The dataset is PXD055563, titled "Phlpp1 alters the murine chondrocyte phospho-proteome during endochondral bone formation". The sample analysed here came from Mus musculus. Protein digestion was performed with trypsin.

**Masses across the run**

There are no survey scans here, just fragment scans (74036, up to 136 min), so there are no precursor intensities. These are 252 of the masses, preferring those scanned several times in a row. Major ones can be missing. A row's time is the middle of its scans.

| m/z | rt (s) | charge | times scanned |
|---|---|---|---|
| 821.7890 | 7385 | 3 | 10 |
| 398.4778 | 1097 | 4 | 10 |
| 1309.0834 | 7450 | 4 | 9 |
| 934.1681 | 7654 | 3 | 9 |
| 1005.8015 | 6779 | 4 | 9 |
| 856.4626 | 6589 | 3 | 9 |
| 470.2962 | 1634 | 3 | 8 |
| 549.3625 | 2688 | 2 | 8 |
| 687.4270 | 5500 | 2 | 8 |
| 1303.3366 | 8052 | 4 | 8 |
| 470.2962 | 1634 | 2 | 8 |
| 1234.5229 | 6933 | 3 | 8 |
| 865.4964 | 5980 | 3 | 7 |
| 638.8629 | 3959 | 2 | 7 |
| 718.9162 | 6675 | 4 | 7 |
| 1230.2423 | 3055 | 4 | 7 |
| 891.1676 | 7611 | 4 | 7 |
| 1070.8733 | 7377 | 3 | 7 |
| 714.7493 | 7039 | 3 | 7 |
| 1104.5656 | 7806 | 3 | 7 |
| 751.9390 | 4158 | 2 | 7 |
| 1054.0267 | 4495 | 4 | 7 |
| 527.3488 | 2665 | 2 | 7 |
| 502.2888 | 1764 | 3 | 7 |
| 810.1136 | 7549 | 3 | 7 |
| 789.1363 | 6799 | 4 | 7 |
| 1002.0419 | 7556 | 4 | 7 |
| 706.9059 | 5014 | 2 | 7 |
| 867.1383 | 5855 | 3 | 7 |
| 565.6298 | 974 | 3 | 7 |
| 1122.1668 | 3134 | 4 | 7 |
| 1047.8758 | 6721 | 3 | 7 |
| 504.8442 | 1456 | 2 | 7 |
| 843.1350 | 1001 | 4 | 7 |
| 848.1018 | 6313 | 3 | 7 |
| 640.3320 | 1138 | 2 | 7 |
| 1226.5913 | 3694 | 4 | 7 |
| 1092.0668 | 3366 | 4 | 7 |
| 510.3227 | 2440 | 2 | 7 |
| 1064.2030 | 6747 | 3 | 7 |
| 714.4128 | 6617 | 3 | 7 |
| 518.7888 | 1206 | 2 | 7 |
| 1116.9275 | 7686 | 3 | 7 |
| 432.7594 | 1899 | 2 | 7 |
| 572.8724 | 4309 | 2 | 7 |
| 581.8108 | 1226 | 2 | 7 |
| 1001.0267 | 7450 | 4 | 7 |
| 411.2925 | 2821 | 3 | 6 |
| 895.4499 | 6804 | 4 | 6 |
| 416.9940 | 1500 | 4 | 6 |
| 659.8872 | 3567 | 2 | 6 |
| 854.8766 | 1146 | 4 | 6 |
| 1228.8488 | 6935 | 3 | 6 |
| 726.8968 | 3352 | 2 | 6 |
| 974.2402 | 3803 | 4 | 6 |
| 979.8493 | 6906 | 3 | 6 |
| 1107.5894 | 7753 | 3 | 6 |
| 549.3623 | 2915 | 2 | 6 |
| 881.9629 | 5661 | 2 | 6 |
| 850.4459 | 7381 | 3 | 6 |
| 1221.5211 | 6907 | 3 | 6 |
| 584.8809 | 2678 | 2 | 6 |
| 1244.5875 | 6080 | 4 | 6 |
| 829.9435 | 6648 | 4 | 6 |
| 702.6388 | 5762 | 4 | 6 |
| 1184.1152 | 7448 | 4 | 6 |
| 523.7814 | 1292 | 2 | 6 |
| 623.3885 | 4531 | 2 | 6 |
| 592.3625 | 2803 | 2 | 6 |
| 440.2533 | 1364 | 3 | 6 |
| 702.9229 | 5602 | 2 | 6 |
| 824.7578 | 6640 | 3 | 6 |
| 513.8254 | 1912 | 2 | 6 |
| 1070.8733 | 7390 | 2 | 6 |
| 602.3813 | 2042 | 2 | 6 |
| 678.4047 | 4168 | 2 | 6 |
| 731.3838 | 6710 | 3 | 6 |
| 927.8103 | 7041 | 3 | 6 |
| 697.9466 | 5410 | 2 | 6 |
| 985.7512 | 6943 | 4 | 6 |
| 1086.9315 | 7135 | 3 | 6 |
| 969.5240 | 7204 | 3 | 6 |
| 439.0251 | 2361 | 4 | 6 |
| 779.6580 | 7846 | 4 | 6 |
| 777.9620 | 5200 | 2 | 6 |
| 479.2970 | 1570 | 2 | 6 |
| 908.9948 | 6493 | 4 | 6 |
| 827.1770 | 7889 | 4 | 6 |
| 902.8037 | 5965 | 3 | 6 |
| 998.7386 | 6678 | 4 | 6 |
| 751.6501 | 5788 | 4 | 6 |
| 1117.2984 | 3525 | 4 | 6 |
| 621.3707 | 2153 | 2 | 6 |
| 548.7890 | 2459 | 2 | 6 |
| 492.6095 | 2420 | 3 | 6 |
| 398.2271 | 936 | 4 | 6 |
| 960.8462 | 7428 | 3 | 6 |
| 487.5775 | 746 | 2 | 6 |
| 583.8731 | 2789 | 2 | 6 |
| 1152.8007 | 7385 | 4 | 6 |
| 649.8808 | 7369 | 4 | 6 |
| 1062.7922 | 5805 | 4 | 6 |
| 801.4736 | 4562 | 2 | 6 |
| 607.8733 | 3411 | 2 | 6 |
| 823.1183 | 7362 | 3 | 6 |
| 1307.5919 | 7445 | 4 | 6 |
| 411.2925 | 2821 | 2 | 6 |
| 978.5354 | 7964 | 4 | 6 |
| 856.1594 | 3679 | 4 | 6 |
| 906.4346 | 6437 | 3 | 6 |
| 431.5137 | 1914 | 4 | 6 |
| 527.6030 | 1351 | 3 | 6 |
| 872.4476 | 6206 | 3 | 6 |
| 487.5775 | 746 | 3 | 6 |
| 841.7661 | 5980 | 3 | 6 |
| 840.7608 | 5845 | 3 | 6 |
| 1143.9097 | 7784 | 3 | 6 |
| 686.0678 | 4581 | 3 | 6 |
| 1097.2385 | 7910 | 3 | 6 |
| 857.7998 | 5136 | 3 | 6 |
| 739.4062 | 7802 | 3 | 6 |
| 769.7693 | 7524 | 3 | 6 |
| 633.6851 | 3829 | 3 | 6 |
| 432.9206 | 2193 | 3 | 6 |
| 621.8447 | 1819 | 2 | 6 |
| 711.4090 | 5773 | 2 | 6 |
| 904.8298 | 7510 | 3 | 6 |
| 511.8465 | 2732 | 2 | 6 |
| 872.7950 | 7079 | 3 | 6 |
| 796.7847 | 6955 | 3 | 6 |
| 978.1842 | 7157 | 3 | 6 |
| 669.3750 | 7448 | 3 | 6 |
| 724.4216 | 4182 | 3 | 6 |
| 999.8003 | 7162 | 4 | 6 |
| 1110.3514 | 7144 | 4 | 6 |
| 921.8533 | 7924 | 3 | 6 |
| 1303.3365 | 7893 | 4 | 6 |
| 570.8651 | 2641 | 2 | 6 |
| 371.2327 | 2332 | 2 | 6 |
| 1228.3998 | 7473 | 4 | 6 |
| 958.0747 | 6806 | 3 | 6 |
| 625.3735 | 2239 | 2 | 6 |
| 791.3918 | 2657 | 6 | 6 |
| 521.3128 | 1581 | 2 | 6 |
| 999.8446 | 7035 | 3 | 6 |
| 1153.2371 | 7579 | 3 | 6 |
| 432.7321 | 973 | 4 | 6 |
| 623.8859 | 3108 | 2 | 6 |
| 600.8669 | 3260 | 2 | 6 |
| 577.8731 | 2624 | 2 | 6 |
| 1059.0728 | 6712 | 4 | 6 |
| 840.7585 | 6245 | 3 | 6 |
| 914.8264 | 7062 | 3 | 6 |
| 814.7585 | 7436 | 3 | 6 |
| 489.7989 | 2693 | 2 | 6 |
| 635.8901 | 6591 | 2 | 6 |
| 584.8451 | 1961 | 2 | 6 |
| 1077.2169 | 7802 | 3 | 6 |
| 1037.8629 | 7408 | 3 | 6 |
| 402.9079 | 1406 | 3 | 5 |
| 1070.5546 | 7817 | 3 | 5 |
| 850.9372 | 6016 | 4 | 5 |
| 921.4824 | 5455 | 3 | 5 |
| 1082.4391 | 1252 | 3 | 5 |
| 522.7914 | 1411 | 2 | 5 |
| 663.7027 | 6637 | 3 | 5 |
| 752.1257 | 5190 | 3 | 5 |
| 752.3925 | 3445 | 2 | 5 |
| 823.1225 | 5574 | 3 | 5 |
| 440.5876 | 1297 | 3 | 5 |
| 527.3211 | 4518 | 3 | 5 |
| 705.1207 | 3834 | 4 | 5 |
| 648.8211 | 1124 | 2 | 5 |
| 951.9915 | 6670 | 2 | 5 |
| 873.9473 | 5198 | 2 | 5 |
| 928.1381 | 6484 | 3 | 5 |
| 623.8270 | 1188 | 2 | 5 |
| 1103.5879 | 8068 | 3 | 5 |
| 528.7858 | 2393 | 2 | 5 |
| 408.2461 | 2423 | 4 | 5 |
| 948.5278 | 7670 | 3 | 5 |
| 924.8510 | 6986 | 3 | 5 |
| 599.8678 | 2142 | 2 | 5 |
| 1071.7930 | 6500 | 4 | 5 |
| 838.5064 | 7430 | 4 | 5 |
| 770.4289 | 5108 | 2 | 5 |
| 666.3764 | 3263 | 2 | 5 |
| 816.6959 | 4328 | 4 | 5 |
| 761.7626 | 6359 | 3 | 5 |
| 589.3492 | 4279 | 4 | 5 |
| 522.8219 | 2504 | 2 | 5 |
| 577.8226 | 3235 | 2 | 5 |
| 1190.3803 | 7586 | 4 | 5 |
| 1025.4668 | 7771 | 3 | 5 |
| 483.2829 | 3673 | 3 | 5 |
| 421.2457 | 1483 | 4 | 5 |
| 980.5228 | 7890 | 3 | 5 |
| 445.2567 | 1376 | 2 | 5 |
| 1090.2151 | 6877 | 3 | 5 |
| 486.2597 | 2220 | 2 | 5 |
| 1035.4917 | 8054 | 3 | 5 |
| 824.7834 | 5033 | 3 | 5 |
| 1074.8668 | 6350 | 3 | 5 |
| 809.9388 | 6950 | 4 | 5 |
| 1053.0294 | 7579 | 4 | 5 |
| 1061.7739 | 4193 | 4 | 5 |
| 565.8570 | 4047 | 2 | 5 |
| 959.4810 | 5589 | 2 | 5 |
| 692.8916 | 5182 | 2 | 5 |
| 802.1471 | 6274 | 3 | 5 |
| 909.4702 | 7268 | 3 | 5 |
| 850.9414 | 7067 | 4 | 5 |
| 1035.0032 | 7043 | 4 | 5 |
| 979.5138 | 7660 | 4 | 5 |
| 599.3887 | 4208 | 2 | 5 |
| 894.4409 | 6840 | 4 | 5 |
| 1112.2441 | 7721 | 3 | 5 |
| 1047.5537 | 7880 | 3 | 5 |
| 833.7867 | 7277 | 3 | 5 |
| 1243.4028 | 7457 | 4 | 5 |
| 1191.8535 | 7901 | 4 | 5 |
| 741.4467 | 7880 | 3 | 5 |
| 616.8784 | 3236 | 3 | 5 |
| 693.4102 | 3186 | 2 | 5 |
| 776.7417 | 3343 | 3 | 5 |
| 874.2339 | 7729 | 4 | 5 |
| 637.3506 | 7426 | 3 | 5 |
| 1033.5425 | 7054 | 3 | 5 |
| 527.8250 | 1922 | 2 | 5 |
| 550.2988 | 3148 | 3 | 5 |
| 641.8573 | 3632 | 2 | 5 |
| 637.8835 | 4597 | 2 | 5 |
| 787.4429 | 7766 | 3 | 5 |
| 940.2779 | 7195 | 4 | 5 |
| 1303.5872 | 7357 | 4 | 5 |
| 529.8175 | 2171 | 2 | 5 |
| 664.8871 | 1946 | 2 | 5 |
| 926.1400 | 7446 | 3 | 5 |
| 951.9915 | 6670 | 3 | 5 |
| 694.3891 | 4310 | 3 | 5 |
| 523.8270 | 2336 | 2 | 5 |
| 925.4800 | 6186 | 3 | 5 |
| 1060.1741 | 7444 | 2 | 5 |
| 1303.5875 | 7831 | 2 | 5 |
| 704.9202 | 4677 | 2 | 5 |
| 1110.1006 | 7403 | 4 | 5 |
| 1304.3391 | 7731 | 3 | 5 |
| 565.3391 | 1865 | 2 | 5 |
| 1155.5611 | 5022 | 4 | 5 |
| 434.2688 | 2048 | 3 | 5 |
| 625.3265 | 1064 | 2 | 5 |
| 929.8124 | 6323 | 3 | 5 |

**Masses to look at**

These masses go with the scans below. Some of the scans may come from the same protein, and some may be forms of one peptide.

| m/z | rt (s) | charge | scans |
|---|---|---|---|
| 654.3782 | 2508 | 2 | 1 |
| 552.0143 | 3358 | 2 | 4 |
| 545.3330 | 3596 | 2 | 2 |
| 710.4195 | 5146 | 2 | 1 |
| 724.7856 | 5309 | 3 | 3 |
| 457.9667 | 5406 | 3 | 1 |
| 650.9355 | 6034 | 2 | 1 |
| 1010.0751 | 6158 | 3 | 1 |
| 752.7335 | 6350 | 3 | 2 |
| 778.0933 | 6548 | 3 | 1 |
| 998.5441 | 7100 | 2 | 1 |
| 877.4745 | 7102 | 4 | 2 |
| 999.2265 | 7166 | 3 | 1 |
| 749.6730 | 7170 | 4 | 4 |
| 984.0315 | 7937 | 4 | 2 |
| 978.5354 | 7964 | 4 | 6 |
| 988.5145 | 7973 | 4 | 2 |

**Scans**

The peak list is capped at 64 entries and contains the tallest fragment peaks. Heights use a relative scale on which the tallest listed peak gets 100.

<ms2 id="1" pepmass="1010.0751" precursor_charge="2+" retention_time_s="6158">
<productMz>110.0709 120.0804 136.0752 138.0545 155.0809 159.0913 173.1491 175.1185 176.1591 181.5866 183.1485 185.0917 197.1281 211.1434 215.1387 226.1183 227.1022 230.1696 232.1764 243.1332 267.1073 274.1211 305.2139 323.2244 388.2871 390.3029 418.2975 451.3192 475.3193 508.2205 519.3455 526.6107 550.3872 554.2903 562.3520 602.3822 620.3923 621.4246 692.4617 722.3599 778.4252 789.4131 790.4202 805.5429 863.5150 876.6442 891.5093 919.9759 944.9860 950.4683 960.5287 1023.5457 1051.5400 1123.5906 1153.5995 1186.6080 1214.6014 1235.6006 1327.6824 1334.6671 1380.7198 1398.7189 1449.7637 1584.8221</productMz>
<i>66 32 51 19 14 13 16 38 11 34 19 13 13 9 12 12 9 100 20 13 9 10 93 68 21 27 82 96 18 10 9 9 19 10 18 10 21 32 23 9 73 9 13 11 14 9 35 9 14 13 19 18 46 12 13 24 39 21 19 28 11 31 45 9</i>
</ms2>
Sequences that fit:
  [TMTpro]-LGSTDLC[Carbamidomethyl]YIAAVK[TMTpro] [0.99]
Peak assignments: y1 at 451.32; whole tag at 305.21; b1 at 418.30; b5 at 778.43; immonium Y at 136.08; b7 at 1051.54; b8 at 1214.60; b6 at 891.51; y3 at 621.42; b10 at 1398.72; a1 at 390.30; a8 at 1186.61; y4 at 692.46; b9 at 1327.68; y2 at 550.39; a7 at 1023.55; b2 at 475.32; b3 at 562.35; a6 at 863.52; b10-H2O at 1380.72; y5 at 805.54; int(C[Carbamidomethyl]YIA) at 508.22; y12-NH3 at 1584.82

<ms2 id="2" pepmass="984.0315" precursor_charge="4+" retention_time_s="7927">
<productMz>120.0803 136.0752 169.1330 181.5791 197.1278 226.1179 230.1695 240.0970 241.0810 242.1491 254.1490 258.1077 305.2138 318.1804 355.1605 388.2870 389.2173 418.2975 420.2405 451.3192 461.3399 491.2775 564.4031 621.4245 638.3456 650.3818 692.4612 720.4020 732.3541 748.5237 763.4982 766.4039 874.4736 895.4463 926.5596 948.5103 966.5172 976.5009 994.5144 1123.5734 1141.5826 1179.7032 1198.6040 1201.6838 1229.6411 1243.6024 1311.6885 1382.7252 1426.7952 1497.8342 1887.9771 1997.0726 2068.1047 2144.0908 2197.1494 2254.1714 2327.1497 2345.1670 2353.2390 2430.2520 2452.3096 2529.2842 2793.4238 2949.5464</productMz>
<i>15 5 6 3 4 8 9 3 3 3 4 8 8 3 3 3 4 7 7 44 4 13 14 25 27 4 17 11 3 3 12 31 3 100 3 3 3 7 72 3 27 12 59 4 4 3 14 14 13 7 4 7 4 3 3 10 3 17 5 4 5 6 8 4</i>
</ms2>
Sequences that fit:
  [TMTpro]-DAFQEVFGLAVVVGEAGQSNIAPQPVGYAAGLK[TMTpro] + a sodium ion in place of a proton (+21.982 Da) (site open) [0.90]
Peak assignments: b5 at 895.45; b6 at 994.51; b8 at 1198.60; y1 at 451.32; b4 at 766.40; b3 at 638.35; b7 at 1141.58; y3 at 621.42; b20 at 2345.17; y4 at 692.46; immonium F at 120.08; b9 at 1311.69; y2 at 564.40; b10 at 1382.73; b2 at 491.28; y9 at 1179.70; y5 at 763.50; y20 at 2254.17; int(PQ) at 226.12; int(QE) at 258.11; whole tag at 305.21; b1 at 420.24; b6-H2O at 976.50; b22 at 2529.28; int(PV-CO) at 169.13; y21 at 2353.24; immonium Y at 136.08; y22 at 2452.31; b15 at 1887.98; int(FGLA) at 389.22; int(PVG) at 254.15; int(PV) at 197.13; int(GLA) at 242.15; y6 at 926.56; b20-H2O at 2327.15; int(FGL) at 318.18; b18 at 2144.09; a6 at 966.52; y19 at 2197.15; b7-H2O at 1123.57; int(QE-H2O) at 240.10

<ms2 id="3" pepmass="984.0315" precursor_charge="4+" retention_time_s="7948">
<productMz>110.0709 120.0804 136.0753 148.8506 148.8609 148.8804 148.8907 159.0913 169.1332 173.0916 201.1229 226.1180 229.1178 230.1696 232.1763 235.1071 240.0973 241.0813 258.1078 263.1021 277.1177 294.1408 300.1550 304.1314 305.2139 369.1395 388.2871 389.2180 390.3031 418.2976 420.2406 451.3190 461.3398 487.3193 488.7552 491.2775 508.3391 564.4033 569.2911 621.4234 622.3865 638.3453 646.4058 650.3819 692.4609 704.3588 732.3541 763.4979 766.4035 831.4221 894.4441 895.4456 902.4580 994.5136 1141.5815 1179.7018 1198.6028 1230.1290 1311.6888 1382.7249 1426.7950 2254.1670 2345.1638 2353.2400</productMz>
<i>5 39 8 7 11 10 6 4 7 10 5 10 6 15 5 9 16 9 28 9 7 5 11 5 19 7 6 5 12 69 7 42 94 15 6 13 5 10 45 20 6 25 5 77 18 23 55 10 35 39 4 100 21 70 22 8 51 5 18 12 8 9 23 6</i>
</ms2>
The same precursor as scan 2 and at about the same time. Shared peaks include that scan's y1, y2, y3, y4, y5, y9, y20 and y21.
Sequences that fit:
  [TMTpro]-DAFQEVFGLAVVVGEAGQSNIAPQPVGYAAGLK[TMTpro] + a sodium ion in place of a proton (+21.982 Da) (site open) [0.90]
Peak assignments: b5 at 895.45; b6 at 994.51; b8 at 1198.60; y1 at 451.32; immonium F at 120.08; b4 at 766.40; int(QE) at 258.11; b3 at 638.35; b20 at 2345.16; b7 at 1141.58; y3 at 621.42; whole tag at 305.21; b9 at 1311.69; y4 at 692.46; int(QE-H2O) at 240.10; b2 at 491.28; b10 at 1382.72; int(PQ) at 226.12; y5 at 763.50; y2 at 564.40; y20 at 2254.17; int(YA) at 235.11; immonium Y at 136.08; y9 at 1179.70; b1 at 420.24; y21 at 2353.24; int(EV) at 229.12; int(FGLA) at 389.22; int(EV-CO) at 201.12

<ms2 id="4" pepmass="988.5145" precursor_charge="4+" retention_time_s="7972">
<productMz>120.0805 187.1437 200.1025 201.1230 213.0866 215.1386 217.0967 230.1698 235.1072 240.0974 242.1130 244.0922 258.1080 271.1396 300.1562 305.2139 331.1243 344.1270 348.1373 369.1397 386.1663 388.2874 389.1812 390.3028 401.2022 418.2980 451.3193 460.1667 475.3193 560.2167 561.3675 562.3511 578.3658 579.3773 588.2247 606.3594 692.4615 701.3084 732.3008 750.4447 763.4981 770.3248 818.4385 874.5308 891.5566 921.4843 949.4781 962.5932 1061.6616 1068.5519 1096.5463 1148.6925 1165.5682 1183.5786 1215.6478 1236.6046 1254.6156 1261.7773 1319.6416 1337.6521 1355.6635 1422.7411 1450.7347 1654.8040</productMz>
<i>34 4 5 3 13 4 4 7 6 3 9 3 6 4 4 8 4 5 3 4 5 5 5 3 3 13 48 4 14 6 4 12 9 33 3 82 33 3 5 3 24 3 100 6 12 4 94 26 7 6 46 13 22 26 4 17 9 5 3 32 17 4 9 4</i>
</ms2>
Sequences that fit:
  [TMTpro]-LGMPDMFSATLADFTSLSDQEQLSVAQALQK[TMTpro] [0.99]
Peak assignments: b5 at 818.44; b6 at 949.48; b3 at 606.36; y1 at 451.32; b7 at 1096.55; immonium F at 120.08; y2 at 579.38; y3 at 692.46; b10-H2O at 1337.65; b8 at 1183.58; y6 at 962.59; y4 at 763.50; b8-H2O at 1165.57; b10 at 1355.66; b9-H2O at 1236.60; b2 at 475.32; y8 at 1148.69; int(PD) at 213.09; b1 at 418.30; y2-NH3 at 562.35; y5 at 891.56; b11-H2O at 1450.73; b9 at 1254.62; a3 at 578.37; whole tag at 305.21; y7 at 1061.66; a7 at 1068.55; y5-NH3 at 874.53; int(FS) at 235.11; int(QE) at 258.11; y9 at 1261.78; int(AQ) at 200.10; int(MPD) at 344.13; int(QEQ) at 386.17; int(SDQE) at 460.17; int(TL-CO) at 187.14; int(SDQ) at 331.12; b13 at 1654.80; int(AQA) at 271.14; int(TL) at 215.14; y2-H2O at 561.37; int(LAD) at 300.16; int(FS-H2O) at 217.10; a6 at 921.48; a1 at 390.30; int(DQ) at 244.09; int(SL) at 201.12; int(QE-H2O) at 240.10; int(TLAD) at 401.20

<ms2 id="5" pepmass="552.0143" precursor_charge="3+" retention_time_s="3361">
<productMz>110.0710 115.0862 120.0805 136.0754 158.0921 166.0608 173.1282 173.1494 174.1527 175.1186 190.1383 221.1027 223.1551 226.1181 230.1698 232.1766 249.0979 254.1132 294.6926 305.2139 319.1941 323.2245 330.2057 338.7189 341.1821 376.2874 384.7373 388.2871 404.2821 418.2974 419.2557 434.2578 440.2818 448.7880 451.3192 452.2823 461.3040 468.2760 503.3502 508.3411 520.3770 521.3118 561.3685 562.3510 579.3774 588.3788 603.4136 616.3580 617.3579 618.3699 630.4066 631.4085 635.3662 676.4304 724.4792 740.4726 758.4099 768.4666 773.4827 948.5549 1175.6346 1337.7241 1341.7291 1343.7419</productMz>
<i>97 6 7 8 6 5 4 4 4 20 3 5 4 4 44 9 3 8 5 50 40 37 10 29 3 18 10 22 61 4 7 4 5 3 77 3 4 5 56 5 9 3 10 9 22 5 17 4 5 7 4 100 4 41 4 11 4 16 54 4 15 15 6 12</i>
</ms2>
Sequences that fit:
  [TMTpro]-VVQHIPPQK[TMTpro] [0.99]
Peak assignments: b3 at 631.41; immonium H at 110.07; y1 at 451.32; b1 at 404.28; b2 at 503.35; y4 at 773.48; whole tag at 305.21; y3 at 676.43; y3^2 at 338.72; y2 at 579.38; a1 at 376.29; a3 at 603.41; b4 at 768.47; a4 at 740.47; b4^2 at 384.74; y2-H2O at 561.37; y3-NH3^2 at 330.21; y2-NH3 at 562.35; int(PQ) at 226.12

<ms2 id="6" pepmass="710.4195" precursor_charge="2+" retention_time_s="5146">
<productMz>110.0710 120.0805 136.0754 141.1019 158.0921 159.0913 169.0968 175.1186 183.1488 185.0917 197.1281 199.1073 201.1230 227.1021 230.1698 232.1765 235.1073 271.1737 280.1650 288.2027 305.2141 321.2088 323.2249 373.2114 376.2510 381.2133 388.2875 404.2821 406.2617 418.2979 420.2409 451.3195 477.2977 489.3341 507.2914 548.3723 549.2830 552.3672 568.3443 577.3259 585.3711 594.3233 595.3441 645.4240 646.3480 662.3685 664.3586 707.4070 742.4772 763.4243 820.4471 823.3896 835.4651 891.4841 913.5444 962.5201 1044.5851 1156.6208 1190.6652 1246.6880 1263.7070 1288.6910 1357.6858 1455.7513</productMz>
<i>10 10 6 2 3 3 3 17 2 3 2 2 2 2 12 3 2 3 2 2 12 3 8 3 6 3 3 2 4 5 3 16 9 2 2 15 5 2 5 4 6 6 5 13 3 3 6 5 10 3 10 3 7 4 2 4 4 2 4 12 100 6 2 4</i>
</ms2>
Sequences that fit:
  [TMTpro]-AMSLQPSILR [0.99]
Peak assignments: y1 at 175.12; whole tag at 305.21; b5 at 835.47; b1 at 376.25; b3 at 594.32; y5 at 585.37; y5-NH3 at 568.34; b4 at 707.41; y9 at 1044.59; y2-NH3 at 271.17; y1-NH3 at 158.09; b2 at 507.29; y8 at 913.54; y2 at 288.20

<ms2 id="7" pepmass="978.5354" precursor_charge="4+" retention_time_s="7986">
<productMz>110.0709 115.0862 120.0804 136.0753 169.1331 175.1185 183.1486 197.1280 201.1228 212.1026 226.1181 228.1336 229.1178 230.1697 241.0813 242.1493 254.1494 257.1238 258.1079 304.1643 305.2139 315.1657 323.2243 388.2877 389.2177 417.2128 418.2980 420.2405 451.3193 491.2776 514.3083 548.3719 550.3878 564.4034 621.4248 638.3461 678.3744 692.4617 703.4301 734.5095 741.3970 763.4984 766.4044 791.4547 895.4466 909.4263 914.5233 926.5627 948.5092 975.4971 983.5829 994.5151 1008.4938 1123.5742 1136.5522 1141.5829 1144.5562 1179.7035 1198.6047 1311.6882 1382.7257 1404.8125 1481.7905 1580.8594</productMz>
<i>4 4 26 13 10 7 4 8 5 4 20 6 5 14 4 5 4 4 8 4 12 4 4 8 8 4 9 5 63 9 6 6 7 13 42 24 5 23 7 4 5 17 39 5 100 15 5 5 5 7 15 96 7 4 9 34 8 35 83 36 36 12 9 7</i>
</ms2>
Compared with scan 2, this peptide measures about 21.98 Da lighter. Recurring here: that scan's b10, y1, y2, y3, y4, y5, y6 and y9.
Sequences that fit:
  [TMTpro]-DAFQEVFGLAVVVGEAGQSNIAPQPVGYAAGLK[TMTpro] [0.99]
Peak assignments: b5 at 895.45; b6 at 994.52; b8 at 1198.60; y1 at 451.32; y3 at 621.42; b4 at 766.40; b10 at 1382.73; b9 at 1311.69; y9 at 1179.70; b7 at 1141.58; immonium F at 120.08; b3 at 638.35; y4 at 692.46; int(PQ) at 226.12; y5 at 763.50; y7 at 983.58; y2 at 564.40; immonium Y at 136.08; y11 at 1404.81; whole tag at 305.21; int(PV-CO) at 169.13; b11 at 1481.79; b2 at 491.28; int(PV) at 197.13; int(FGLA) at 389.22; int(QE) at 258.11; b12 at 1580.86; int(NI) at 228.13; int(EV-CO) at 201.12; int(GLA) at 242.15; y6 at 926.56; b1 at 420.24; int(EV) at 229.12; b7-H2O at 1123.57; int(VFG) at 304.16; int(PVG) at 254.15; int(AGQ) at 257.12; int(PVGY) at 417.21; int(SNI) at 315.17

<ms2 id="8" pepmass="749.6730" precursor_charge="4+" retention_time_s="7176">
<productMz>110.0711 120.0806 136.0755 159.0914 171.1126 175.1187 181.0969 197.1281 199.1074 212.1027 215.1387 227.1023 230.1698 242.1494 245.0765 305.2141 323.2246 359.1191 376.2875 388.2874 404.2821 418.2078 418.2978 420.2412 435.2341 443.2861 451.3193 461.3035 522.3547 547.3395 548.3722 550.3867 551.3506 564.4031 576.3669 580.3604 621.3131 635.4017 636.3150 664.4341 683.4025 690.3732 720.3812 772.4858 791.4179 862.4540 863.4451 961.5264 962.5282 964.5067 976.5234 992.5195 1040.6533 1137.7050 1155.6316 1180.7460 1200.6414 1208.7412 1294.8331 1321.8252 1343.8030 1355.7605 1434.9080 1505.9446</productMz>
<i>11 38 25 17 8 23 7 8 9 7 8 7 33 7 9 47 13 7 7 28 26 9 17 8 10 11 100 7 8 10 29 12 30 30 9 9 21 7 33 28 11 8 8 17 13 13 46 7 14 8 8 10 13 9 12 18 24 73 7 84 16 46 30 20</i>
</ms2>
Sequences that fit:
  [TMTpro]-LRPGLAAGPALIAN[Deamidated]GDELVAAVWPYR [0.90]
Peak assignments: b11 at 1321.83; b10 at 1208.74; whole tag at 305.21; b12 at 1434.91; immonium Y at 136.08; y1 at 175.12; y4 at 621.31; b13 at 1505.94; a10 at 1180.75; immonium W at 159.09; b1 at 418.30; b8 at 1040.65; y6 at 791.42; y7 at 862.45; y3 at 435.23; b9 at 1137.71; y3-NH3 at 418.21; y5 at 720.38; int(GLA) at 242.15; y8 at 961.53; int(AN[Deamidated]GD) at 359.12

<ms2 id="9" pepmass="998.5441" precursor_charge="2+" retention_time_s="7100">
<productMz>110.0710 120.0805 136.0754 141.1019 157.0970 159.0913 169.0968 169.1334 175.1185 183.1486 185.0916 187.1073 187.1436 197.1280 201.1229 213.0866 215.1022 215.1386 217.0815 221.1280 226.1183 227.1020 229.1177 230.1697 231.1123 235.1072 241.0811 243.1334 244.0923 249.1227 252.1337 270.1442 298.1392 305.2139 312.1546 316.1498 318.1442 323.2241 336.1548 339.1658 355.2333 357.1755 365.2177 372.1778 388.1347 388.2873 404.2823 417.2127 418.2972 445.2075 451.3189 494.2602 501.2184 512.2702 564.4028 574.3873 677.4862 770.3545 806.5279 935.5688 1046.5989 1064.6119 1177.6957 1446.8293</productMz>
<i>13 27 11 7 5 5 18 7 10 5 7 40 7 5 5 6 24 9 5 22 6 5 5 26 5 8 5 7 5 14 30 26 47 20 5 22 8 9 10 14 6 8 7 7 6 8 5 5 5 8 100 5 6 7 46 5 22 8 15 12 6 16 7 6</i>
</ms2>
Sequences that fit:
  DVTFSPATIEEELIK[TMTpro] [0.99]
Peak assignments: y1 at 451.32; b3-H2O at 298.14; y2 at 564.40; a2 at 187.11; int(PAT-H2O) at 252.13; immonium F at 120.08; int(PAT) at 270.14; b2 at 215.10; y3 at 677.49; b3 at 316.15; int(TF-CO) at 221.13; whole tag at 305.21; int(PA) at 169.10; y6 at 1064.61; y4 at 806.53; int(TF) at 249.12; y5 at 935.57; int(TFS) at 336.15; int(TI) at 215.14; int(FS) at 235.11; b4-H2O at 445.21; int(TFS-H2O) at 318.14; int(SPAT) at 357.18; int(TI-CO) at 187.14; int(PA-CO) at 141.10; y7 at 1177.70; int(SP) at 185.09; int(PATIE) at 512.27; int(IE) at 243.13; int(IEE) at 372.18; y6-H2O at 1046.60; int(EEE) at 388.13; y10 at 1446.83; int(IEEE) at 501.22; int(TI-H2O) at 197.13; int(VT) at 201.12; int(SP-CO) at 157.10; int(TF-H2O) at 231.11

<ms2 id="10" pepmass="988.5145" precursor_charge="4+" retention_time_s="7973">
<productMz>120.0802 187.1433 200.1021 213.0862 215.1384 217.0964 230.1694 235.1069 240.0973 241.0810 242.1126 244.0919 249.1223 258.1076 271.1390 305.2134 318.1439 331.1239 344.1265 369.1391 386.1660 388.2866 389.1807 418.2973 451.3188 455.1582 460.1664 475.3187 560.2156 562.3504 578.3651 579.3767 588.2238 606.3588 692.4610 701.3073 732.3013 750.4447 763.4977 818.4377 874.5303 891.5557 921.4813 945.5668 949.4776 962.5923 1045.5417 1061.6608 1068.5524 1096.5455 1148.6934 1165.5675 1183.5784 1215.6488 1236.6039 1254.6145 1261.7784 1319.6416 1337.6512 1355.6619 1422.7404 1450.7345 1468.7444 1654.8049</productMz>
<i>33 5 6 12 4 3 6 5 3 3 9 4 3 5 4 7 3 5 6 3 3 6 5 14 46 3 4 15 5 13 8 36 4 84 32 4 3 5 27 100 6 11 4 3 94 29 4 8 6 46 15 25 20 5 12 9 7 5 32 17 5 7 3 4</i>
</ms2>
Same precursor as scan 4 and at about the same time. Recurring here: that scan's y2, y3, y4, y5, y6, y7, y8 and y9.
Sequences that fit:
  [TMTpro]-LGMPDMFSATLADFTSLSDQEQLSVAQALQK[TMTpro] [0.99]
Peak assignments: b5 at 818.44; b6 at 949.48; b3 at 606.36; b7 at 1096.55; y1 at 451.32; y2 at 579.38; immonium F at 120.08; y3 at 692.46; b10-H2O at 1337.65; y6 at 962.59; y4 at 763.50; b8-H2O at 1165.57; b8 at 1183.58; b10 at 1355.66; b2 at 475.32; y8 at 1148.69; b1 at 418.30; y2-NH3 at 562.35; b9-H2O at 1236.60; int(PD) at 213.09; y5 at 891.56; b9 at 1254.61; y7 at 1061.66; a3 at 578.37; whole tag at 305.21; y9 at 1261.78; b11-H2O at 1450.73; a7 at 1068.55; y5-NH3 at 874.53; int(AQ) at 200.10; int(MPD) at 344.13; int(QE) at 258.11; int(SDQ) at 331.12; int(TL-CO) at 187.14; int(FS) at 235.11; int(SDQE) at 460.17; int(DQ) at 244.09; b13 at 1654.80; int(AQA) at 271.14; a6 at 921.48; int(TL) at 215.14; int(FS-H2O) at 217.10; int(QEQ) at 386.17; int(FT) at 249.12; y6-NH3 at 945.57; b11 at 1468.74; int(QE-H2O) at 240.10

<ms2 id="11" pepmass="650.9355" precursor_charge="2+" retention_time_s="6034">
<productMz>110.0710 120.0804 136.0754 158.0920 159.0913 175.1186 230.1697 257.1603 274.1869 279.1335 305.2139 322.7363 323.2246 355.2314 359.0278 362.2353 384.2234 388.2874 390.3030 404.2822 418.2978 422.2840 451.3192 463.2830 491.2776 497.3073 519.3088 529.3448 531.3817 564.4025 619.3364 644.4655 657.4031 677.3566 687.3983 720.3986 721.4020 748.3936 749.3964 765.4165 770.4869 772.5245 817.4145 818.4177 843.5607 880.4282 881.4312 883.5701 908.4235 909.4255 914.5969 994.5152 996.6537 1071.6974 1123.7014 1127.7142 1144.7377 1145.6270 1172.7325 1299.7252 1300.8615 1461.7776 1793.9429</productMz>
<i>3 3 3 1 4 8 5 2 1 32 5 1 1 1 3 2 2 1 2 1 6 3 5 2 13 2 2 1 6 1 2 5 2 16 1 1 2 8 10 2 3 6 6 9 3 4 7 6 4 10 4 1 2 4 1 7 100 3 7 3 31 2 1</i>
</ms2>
Sequences that fit:
  [TMTpro]-LLIQAAIVR [0.90]
Peak assignments: prec at 1300.86; y1 at 175.12; b1 at 418.30; b2 at 531.38; b4 at 772.52; y8 at 883.57; whole tag at 305.21; b3 at 644.47; b6 at 914.60; b5 at 843.56; y7 at 770.49; y6 at 657.40; y2-NH3 at 257.16; a1 at 390.30; y5 at 529.34; y2 at 274.19; y1-NH3 at 158.09

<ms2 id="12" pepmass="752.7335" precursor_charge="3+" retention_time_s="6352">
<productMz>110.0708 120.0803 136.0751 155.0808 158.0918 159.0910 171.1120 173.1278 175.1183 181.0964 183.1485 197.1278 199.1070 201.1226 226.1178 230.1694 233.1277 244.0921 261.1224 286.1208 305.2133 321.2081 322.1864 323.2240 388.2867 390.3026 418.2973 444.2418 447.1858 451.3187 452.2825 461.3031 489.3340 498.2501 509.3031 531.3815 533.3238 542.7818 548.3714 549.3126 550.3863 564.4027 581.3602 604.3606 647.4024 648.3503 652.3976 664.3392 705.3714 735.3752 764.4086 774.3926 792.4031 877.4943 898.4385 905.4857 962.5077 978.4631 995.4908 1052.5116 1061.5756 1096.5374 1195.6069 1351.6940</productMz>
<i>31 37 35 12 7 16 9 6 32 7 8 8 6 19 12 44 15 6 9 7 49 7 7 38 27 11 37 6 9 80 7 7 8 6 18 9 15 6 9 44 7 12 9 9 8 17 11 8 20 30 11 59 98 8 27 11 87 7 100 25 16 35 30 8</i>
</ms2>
Sequences that fit:
  [TMTpro]-LDDGSIGVVTPYADQVFR [0.99]
Peak assignments: y8 at 995.49; b5 at 792.40; b7 at 962.51; b5-H2O at 774.39; whole tag at 305.21; y4 at 549.31; immonium F at 120.08; b1 at 418.30; y9 at 1096.54; immonium Y at 136.08; y1 at 175.12; y6 at 735.38; y10 at 1195.61; y7 at 898.44; b4 at 705.37; int(SI) at 201.12; b3 at 648.35; b8 at 1061.58; b2 at 533.32; int(PY-CO) at 233.13; b6 at 905.49; a5 at 764.41; a1 at 390.30; int(PY) at 261.12; int(IG) at 171.11; int(PYAD) at 447.19; y12 at 1351.69; y5 at 664.34; a6 at 877.49; y1-NH3 at 158.09; y2 at 322.19; int(TP-H2O) at 181.10; y8-NH3 at 978.46; int(DQ) at 244.09; int(TP) at 199.11; y8^2 at 498.25; int(SI-CO) at 173.13

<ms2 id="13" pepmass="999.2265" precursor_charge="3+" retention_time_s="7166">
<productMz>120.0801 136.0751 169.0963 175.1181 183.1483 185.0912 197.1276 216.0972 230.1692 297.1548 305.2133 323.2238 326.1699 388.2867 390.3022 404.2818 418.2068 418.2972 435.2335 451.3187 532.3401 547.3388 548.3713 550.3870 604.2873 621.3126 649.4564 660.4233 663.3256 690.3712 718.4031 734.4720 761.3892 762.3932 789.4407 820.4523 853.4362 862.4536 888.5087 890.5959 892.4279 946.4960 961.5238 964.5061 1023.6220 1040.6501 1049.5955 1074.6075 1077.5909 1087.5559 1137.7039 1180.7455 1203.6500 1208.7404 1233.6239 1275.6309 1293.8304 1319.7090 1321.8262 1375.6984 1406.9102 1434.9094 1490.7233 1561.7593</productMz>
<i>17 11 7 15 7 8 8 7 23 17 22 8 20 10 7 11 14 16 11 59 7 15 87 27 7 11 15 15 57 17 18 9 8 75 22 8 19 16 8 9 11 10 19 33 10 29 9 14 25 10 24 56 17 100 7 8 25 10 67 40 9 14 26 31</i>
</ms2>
The same neutral mass as scan 8, in a different charge state and at about the same time. Recurring here: scan 8's b10, b11, b12, y1, y3, y4, y7 and y8.
Sequences that fit:
  [TMTpro]-LRPGLAAGPALIAN[Deamidated]GDELVAAVWPYR [0.90]
Peak assignments: b10 at 1208.74; b11 at 1321.83; a10 at 1180.75; y12 at 1375.70; y14 at 1561.76; b8 at 1040.65; y13 at 1490.72; a11 at 1293.83; b9 at 1137.70; whole tag at 305.21; y8 at 961.52; int(AAGP) at 297.15; y10 at 1203.65; b1 at 418.30; y7 at 862.45; y1 at 175.12; y3-NH3 at 418.21; b12 at 1434.91; y9 at 1074.61; y3 at 435.23; y4 at 621.31; immonium Y at 136.08; b8-NH3 at 1023.62; a12 at 1406.91; y4-NH3 at 604.29; a1 at 390.30

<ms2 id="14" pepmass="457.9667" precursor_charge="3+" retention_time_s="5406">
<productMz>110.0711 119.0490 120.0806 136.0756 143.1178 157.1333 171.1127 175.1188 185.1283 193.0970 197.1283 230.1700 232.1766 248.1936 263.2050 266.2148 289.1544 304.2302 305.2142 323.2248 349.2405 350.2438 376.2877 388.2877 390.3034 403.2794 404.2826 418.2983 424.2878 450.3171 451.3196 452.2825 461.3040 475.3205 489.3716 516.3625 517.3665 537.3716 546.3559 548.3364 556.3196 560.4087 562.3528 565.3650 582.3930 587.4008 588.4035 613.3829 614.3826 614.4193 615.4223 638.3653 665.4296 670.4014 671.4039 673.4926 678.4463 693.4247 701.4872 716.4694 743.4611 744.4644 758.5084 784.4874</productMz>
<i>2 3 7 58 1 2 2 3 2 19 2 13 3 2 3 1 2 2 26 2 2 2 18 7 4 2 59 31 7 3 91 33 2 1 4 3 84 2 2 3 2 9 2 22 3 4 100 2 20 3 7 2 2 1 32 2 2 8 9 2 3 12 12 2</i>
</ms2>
Sequences that fit:
  [TMTpro]-VLALGYK[TMTpro] [0.98]
Peak assignments: b3 at 588.40; y1 at 451.32; b2 at 517.37; b1 at 404.28; immonium Y at 136.08; y3 at 671.40; whole tag at 305.21; y2 at 614.38; a1 at 376.29; b5 at 758.51; b4 at 701.49; a3 at 560.41; a2 at 489.37; int(LA-CO) at 157.13; a4 at 673.49; int(LG) at 171.11; y4 at 784.49; int(LA) at 185.13; int(LG-CO) at 143.12

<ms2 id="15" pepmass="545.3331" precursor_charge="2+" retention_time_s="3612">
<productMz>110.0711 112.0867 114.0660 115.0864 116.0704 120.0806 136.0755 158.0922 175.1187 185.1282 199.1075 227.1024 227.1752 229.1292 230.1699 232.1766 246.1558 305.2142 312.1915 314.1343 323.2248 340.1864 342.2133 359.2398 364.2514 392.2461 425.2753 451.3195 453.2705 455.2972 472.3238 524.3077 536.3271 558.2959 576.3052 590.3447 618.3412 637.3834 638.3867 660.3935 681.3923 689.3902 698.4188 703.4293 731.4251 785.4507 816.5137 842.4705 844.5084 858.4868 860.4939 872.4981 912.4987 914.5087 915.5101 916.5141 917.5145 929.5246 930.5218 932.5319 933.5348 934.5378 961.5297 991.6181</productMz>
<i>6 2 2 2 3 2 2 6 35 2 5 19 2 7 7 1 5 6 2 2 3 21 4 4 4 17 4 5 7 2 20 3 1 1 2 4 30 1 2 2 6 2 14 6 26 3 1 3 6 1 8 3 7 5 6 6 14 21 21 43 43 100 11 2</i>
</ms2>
Sequences that fit:
  [TMTpro]-SPELLAR [0.98]
Peak assignments: y1 at 175.12; b3 at 618.34; b4 at 731.43; int(PEL) at 340.19; y4 at 472.32; b1 at 392.25; y6 at 698.42; int(PELL) at 453.27; y2-NH3 at 229.13; b5 at 844.51; y1-NH3 at 158.09; whole tag at 305.21; y6-NH3 at 681.39; a4 at 703.43; y2 at 246.16; a3 at 590.34; y3-NH3 at 342.21; a1 at 364.25; y3 at 359.24; int(PELLA) at 524.31; y4-NH3 at 455.30; immonium R-NH3 at 112.09; a5 at 816.51; prec-H2O^2 at 536.33

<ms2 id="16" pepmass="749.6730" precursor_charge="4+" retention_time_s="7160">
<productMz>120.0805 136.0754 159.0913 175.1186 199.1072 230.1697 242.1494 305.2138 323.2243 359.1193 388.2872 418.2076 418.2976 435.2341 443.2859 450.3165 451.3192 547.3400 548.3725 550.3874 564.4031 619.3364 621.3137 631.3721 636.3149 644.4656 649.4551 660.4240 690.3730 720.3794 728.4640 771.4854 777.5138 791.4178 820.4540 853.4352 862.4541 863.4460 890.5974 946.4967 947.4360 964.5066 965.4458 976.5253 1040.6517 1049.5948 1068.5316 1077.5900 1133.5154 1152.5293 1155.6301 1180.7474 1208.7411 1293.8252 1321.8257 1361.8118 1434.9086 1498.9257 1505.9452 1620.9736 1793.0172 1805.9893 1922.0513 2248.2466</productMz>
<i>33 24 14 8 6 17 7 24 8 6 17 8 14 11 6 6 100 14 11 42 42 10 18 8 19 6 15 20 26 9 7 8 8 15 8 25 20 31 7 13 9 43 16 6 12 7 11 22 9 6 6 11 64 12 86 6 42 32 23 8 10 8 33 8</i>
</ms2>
The same precursor as scan 8 and at about the same time. Shared peaks include that scan's b12, b13, y1, y3, y4, y5, y6 and y7.
Sequences that fit:
  [TMTpro]-LRPGLAAGPALIAN[Deamidated]GDELVAAVWPYR [0.95]
Peak assignments: b11 at 1321.83; b10 at 1208.74; b12 at 1434.91; b17 at 1922.05; immonium Y at 136.08; whole tag at 305.21; b13 at 1505.95; y7 at 862.45; y4 at 621.31; y6 at 791.42; immonium W at 159.09; b1 at 418.30; a11 at 1293.83; b8 at 1040.65; a10 at 1180.75; y3 at 435.23; b16 at 1793.02; y5 at 720.38; y1 at 175.12; b14 at 1620.97; y3-NH3 at 418.21; int(GLA) at 242.15; int(AN[Deamidated]GD) at 359.12

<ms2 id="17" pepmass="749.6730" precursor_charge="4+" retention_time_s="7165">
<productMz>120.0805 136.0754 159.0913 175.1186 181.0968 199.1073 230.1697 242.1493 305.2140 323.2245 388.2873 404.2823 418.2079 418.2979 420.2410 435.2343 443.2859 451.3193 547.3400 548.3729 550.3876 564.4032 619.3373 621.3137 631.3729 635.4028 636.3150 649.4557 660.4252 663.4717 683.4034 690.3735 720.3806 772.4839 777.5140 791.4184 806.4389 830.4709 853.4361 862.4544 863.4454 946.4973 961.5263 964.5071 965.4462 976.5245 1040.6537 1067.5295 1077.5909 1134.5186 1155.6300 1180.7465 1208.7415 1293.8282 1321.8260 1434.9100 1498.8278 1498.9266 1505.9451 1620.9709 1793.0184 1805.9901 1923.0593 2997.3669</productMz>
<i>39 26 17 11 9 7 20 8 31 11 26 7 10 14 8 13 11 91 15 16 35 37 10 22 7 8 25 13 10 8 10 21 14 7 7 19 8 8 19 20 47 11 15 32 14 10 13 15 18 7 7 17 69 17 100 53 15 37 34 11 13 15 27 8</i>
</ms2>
Same precursor as scan 8 and at about the same time. The peaks in common include scan 8's b13, y1, y3, y4, y5, y6, y7 and y8.
Sequences that fit:
  [TMTpro]-LRPGLAAGPALIAN[Deamidated]GDELVAAVWPYR [0.95]
Peak assignments: b11 at 1321.83; b10 at 1208.74; b12 at 1434.91; b13 at 1505.95; whole tag at 305.21; immonium Y at 136.08; y4 at 621.31; y7 at 862.45; y6 at 791.42; a10 at 1180.75; a11 at 1293.83; immonium W at 159.09; y8 at 961.53; b1 at 418.30; y5 at 720.38; b8 at 1040.65; b16 at 1793.02; y3 at 435.23; y1 at 175.12; b14 at 1620.97; y3-NH3 at 418.21; int(GLA) at 242.15

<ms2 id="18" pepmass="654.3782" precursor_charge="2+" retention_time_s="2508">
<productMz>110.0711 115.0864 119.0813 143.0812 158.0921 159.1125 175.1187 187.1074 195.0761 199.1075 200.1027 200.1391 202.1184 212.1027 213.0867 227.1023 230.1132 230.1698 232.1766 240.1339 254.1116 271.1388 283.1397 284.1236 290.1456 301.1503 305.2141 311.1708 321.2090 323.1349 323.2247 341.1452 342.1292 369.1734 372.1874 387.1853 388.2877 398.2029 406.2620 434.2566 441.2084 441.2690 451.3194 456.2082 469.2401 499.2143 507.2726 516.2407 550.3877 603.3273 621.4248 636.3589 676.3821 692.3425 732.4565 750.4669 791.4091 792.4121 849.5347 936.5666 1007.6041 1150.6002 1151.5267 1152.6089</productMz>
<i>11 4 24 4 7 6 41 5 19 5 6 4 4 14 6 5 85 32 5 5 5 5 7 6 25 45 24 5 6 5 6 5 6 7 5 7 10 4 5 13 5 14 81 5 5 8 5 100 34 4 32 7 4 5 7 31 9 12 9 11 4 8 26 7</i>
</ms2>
Sequences that fit:
  TQAASVEAVK[TMTpro] [0.99]
Peak assignments: b2 at 230.11; y1 at 451.32; b3 at 301.15; y2 at 550.39; y3 at 621.42; y4 at 750.47; whole tag at 305.21; b2-H2O at 212.10; y6 at 936.57; y5 at 849.53; y4-H2O at 732.46; int(ASVE) at 387.19; b3-H2O at 283.14; b3-NH3 at 284.12; int(SV-CO) at 159.11; b2-NH3 at 213.09; int(QA) at 200.10; b4 at 372.19; int(QAA) at 271.14; int(SV) at 187.11; b5-H2O at 441.21; y7 at 1007.60; int(AA-CO) at 115.09; a2 at 202.12; int(AA) at 143.08

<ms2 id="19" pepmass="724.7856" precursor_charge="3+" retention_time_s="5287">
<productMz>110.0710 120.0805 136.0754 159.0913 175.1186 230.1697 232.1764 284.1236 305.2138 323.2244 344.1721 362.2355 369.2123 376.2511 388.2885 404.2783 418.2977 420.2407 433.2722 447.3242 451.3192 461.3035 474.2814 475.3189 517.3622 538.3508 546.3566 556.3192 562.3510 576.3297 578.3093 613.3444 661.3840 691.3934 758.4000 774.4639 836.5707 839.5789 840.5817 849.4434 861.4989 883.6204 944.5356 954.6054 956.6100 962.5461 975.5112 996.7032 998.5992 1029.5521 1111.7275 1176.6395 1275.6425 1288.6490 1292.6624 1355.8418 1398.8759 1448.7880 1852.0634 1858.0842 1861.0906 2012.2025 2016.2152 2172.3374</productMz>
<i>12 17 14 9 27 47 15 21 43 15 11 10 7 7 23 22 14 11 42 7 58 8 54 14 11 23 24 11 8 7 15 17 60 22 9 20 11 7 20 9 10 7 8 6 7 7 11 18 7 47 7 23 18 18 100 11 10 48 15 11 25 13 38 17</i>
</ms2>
Sequences that fit:
  [TMTpro]-QIDLSTVDLK[TMTpro]K[TMTpro] [0.99]
Peak assignments: b3 at 661.38; y1 at 451.32; whole tag at 305.21; b1 at 433.27; b2 at 546.36; b8 at 1176.64; b4 at 774.46; y3 at 996.70; prec at 2172.34; b5 at 861.50; y7 at 1398.88; b6-H2O at 944.54; y4 at 1111.73; b6 at 962.55; y2 at 883.62

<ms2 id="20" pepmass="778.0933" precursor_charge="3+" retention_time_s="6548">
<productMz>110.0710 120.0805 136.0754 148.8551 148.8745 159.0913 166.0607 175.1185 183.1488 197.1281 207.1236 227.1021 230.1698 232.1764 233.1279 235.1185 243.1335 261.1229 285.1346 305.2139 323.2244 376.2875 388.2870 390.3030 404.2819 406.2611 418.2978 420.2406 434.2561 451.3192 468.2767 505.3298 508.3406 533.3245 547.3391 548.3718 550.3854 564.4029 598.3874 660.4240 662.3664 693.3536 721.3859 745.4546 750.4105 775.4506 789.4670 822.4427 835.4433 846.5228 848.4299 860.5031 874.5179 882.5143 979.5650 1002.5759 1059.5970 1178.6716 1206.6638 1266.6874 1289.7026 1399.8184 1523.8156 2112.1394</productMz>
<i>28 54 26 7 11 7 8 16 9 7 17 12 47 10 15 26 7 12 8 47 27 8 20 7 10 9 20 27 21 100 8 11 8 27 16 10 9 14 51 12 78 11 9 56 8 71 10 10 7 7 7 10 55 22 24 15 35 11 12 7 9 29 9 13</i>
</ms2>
Sequences that fit:
  [TMTpro]-DLELVQGFM[Oxidation]PHFFK[TMTpro] [0.99]
Peak assignments: y1 at 451.32; b3 at 662.37; b4 at 775.45; y3 at 745.45; b5 at 874.52; immonium F at 120.08; y2 at 598.39; whole tag at 305.21; b7 at 1059.60; immonium H at 110.07; b1 at 420.24; b2 at 533.32; int(PH) at 235.12; y5 at 979.57; y4 at 882.51; int(PH-CO) at 207.12; b6 at 1002.58; b8 at 1206.66; a2 at 505.33; a8 at 1178.67; b9-CH4SO at 1289.70; b11-CH4SO at 1523.82; int(HF) at 285.13; int(LE) at 243.13; y8-CH4SO at 1266.69; a5 at 846.52

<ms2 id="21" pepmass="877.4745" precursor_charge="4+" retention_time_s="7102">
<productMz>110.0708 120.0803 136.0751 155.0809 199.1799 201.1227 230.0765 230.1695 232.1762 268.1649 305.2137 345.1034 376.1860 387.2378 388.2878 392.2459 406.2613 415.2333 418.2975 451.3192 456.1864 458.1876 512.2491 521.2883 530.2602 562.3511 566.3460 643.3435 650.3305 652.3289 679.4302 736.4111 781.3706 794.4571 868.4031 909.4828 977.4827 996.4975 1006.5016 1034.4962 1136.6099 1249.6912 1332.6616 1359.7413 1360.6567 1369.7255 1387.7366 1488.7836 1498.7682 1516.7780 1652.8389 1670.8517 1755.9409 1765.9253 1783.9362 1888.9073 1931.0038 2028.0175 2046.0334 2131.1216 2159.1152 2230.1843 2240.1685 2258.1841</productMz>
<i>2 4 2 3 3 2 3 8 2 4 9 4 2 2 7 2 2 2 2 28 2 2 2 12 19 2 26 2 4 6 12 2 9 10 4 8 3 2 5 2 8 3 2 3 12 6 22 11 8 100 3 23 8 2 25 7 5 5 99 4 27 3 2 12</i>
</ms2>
Sequences that fit:
  [TMTpro]-TDMESSK[TMTpro]EPGLFDLVIINDDLDK[TMTpro] [0.99]
Peak assignments: b8 at 1516.78; b13 at 2046.03; y1 at 451.32; b14 at 2159.12; y2 at 566.35; b11 at 1783.94; b10 at 1670.85; b7 at 1387.74; int(PGLFD) at 530.26; b15 at 2258.18; b2 at 521.29; y3 at 679.43; a8 at 1488.78; y4 at 794.46; b4 at 781.37; whole tag at 305.21; y5 at 909.48; b8-H2O at 1498.77; y7 at 1136.61; a11 at 1755.94; b7-H2O at 1369.73; b3 at 652.33; b12 at 1931.00; b13-H2O at 2028.02; y6-NH3 at 1006.50; immonium F at 120.08; int(PGL) at 268.16; a14 at 2131.12; int(NDD) at 345.10; b5 at 868.40; int(PG) at 155.08; y8 at 1249.69; b10-H2O at 1652.84; a15 at 2230.18; int(ND) at 230.08; a7 at 1359.74; int(INDD) at 458.19; b15-H2O at 2240.17; int(LFD) at 376.19; int(PGLFDL) at 643.34; int(PGLF) at 415.23; int(ESSK[TMTpro]) at 736.41; int(K[TMTpro]E) at 562.35; b11-H2O at 1765.93; b1 at 406.26

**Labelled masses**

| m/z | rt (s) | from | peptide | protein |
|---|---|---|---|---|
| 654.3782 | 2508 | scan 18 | TQAASVEAVK[TMTpro] | Pold2 |
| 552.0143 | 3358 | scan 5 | [TMTpro]-VVQHIPPQK[TMTpro] | Atp13a1 |
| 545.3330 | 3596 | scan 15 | [TMTpro]-SPELLAR | Cul1 |
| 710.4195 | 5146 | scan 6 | [TMTpro]-AMSLQPSILR | Pold2 |
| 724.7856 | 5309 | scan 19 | [TMTpro]-QIDLSTVDLK[TMTpro]K[TMTpro] | Manf |
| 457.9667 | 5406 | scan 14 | [TMTpro]-VLALGYK[TMTpro] | Atp13a1 |
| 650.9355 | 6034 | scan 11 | [TMTpro]-LLIQAAIVR | Cul1 |
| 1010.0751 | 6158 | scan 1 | [TMTpro]-LGSTDLC[Carbamidomethyl]YIAAVK[TMTpro] | Atp13a1 |
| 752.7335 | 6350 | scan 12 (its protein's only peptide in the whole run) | [TMTpro]-LDDGSIGVVTPYADQVFR | Helz (rests on one peptide) |
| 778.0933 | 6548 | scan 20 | [TMTpro]-DLELVQGFM[Oxidation]PHFFK[TMTpro] | Serpine1 |
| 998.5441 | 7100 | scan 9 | DVTFSPATIEEELIK[TMTpro] | Manf |
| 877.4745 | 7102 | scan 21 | [TMTpro]-TDMESSK[TMTpro]EPGLFDLVIINDDLDK[TMTpro] | Guk1 |
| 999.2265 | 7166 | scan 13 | [TMTpro]-LRPGLAAGPALIAN[Deamidated]GDELVAAVWPYR | Atp13a1 |
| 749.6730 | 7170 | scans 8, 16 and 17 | [TMTpro]-LRPGLAAGPALIAN[Deamidated]GDELVAAVWPYR | Atp13a1 |
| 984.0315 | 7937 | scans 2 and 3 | [TMTpro]-DAFQEVFGLAVVVGEAGQSNIAPQPVGYAAGLK[TMTpro], carrying a sodium ion in place of a proton (+21.982 Da) at an undetermined site | Prrc1 |
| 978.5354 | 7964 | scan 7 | [TMTpro]-DAFQEVFGLAVVVGEAGQSNIAPQPVGYAAGLK[TMTpro] | Prrc1 |
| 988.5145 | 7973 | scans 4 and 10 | [TMTpro]-LGMPDMFSATLADFTSLSDQEQLSVAQALQK[TMTpro] | Serpine1 |

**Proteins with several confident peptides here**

- Scans 1, 5, 8, 13, 14, 16 and 17: 4 peptides of Endoplasmic reticulum transmembrane helix translocase (Atp13a1, Q9EPE9). These scans cover residues 29-54, 387-395, 639-651 and 682-688 of its 1200 residues.
- Scans 4, 10 and 20: 2 peptides of Plasminogen activator inhibitor 1 (Serpine1, P22777). These scans cover residues 125-138 and 316-346 of its 402 residues.
- Scans 6 and 18: 2 peptides of DNA polymerase delta subunit 2 (Pold2, O35654). These scans cover residues 100-109 and 268-277 of its 469 residues.
- Scans 9 and 19: 2 peptides of Mesencephalic astrocyte-derived neurotrophic factor (Manf, Q9CXI5). These scans cover residues 45-59 and 121-131 of its 179 residues.
- Scans 11 and 15: 2 peptides of Cullin-1 (Cul1, Q9WTX6). These scans cover residues 418-424 and 709-717 of its 776 residues.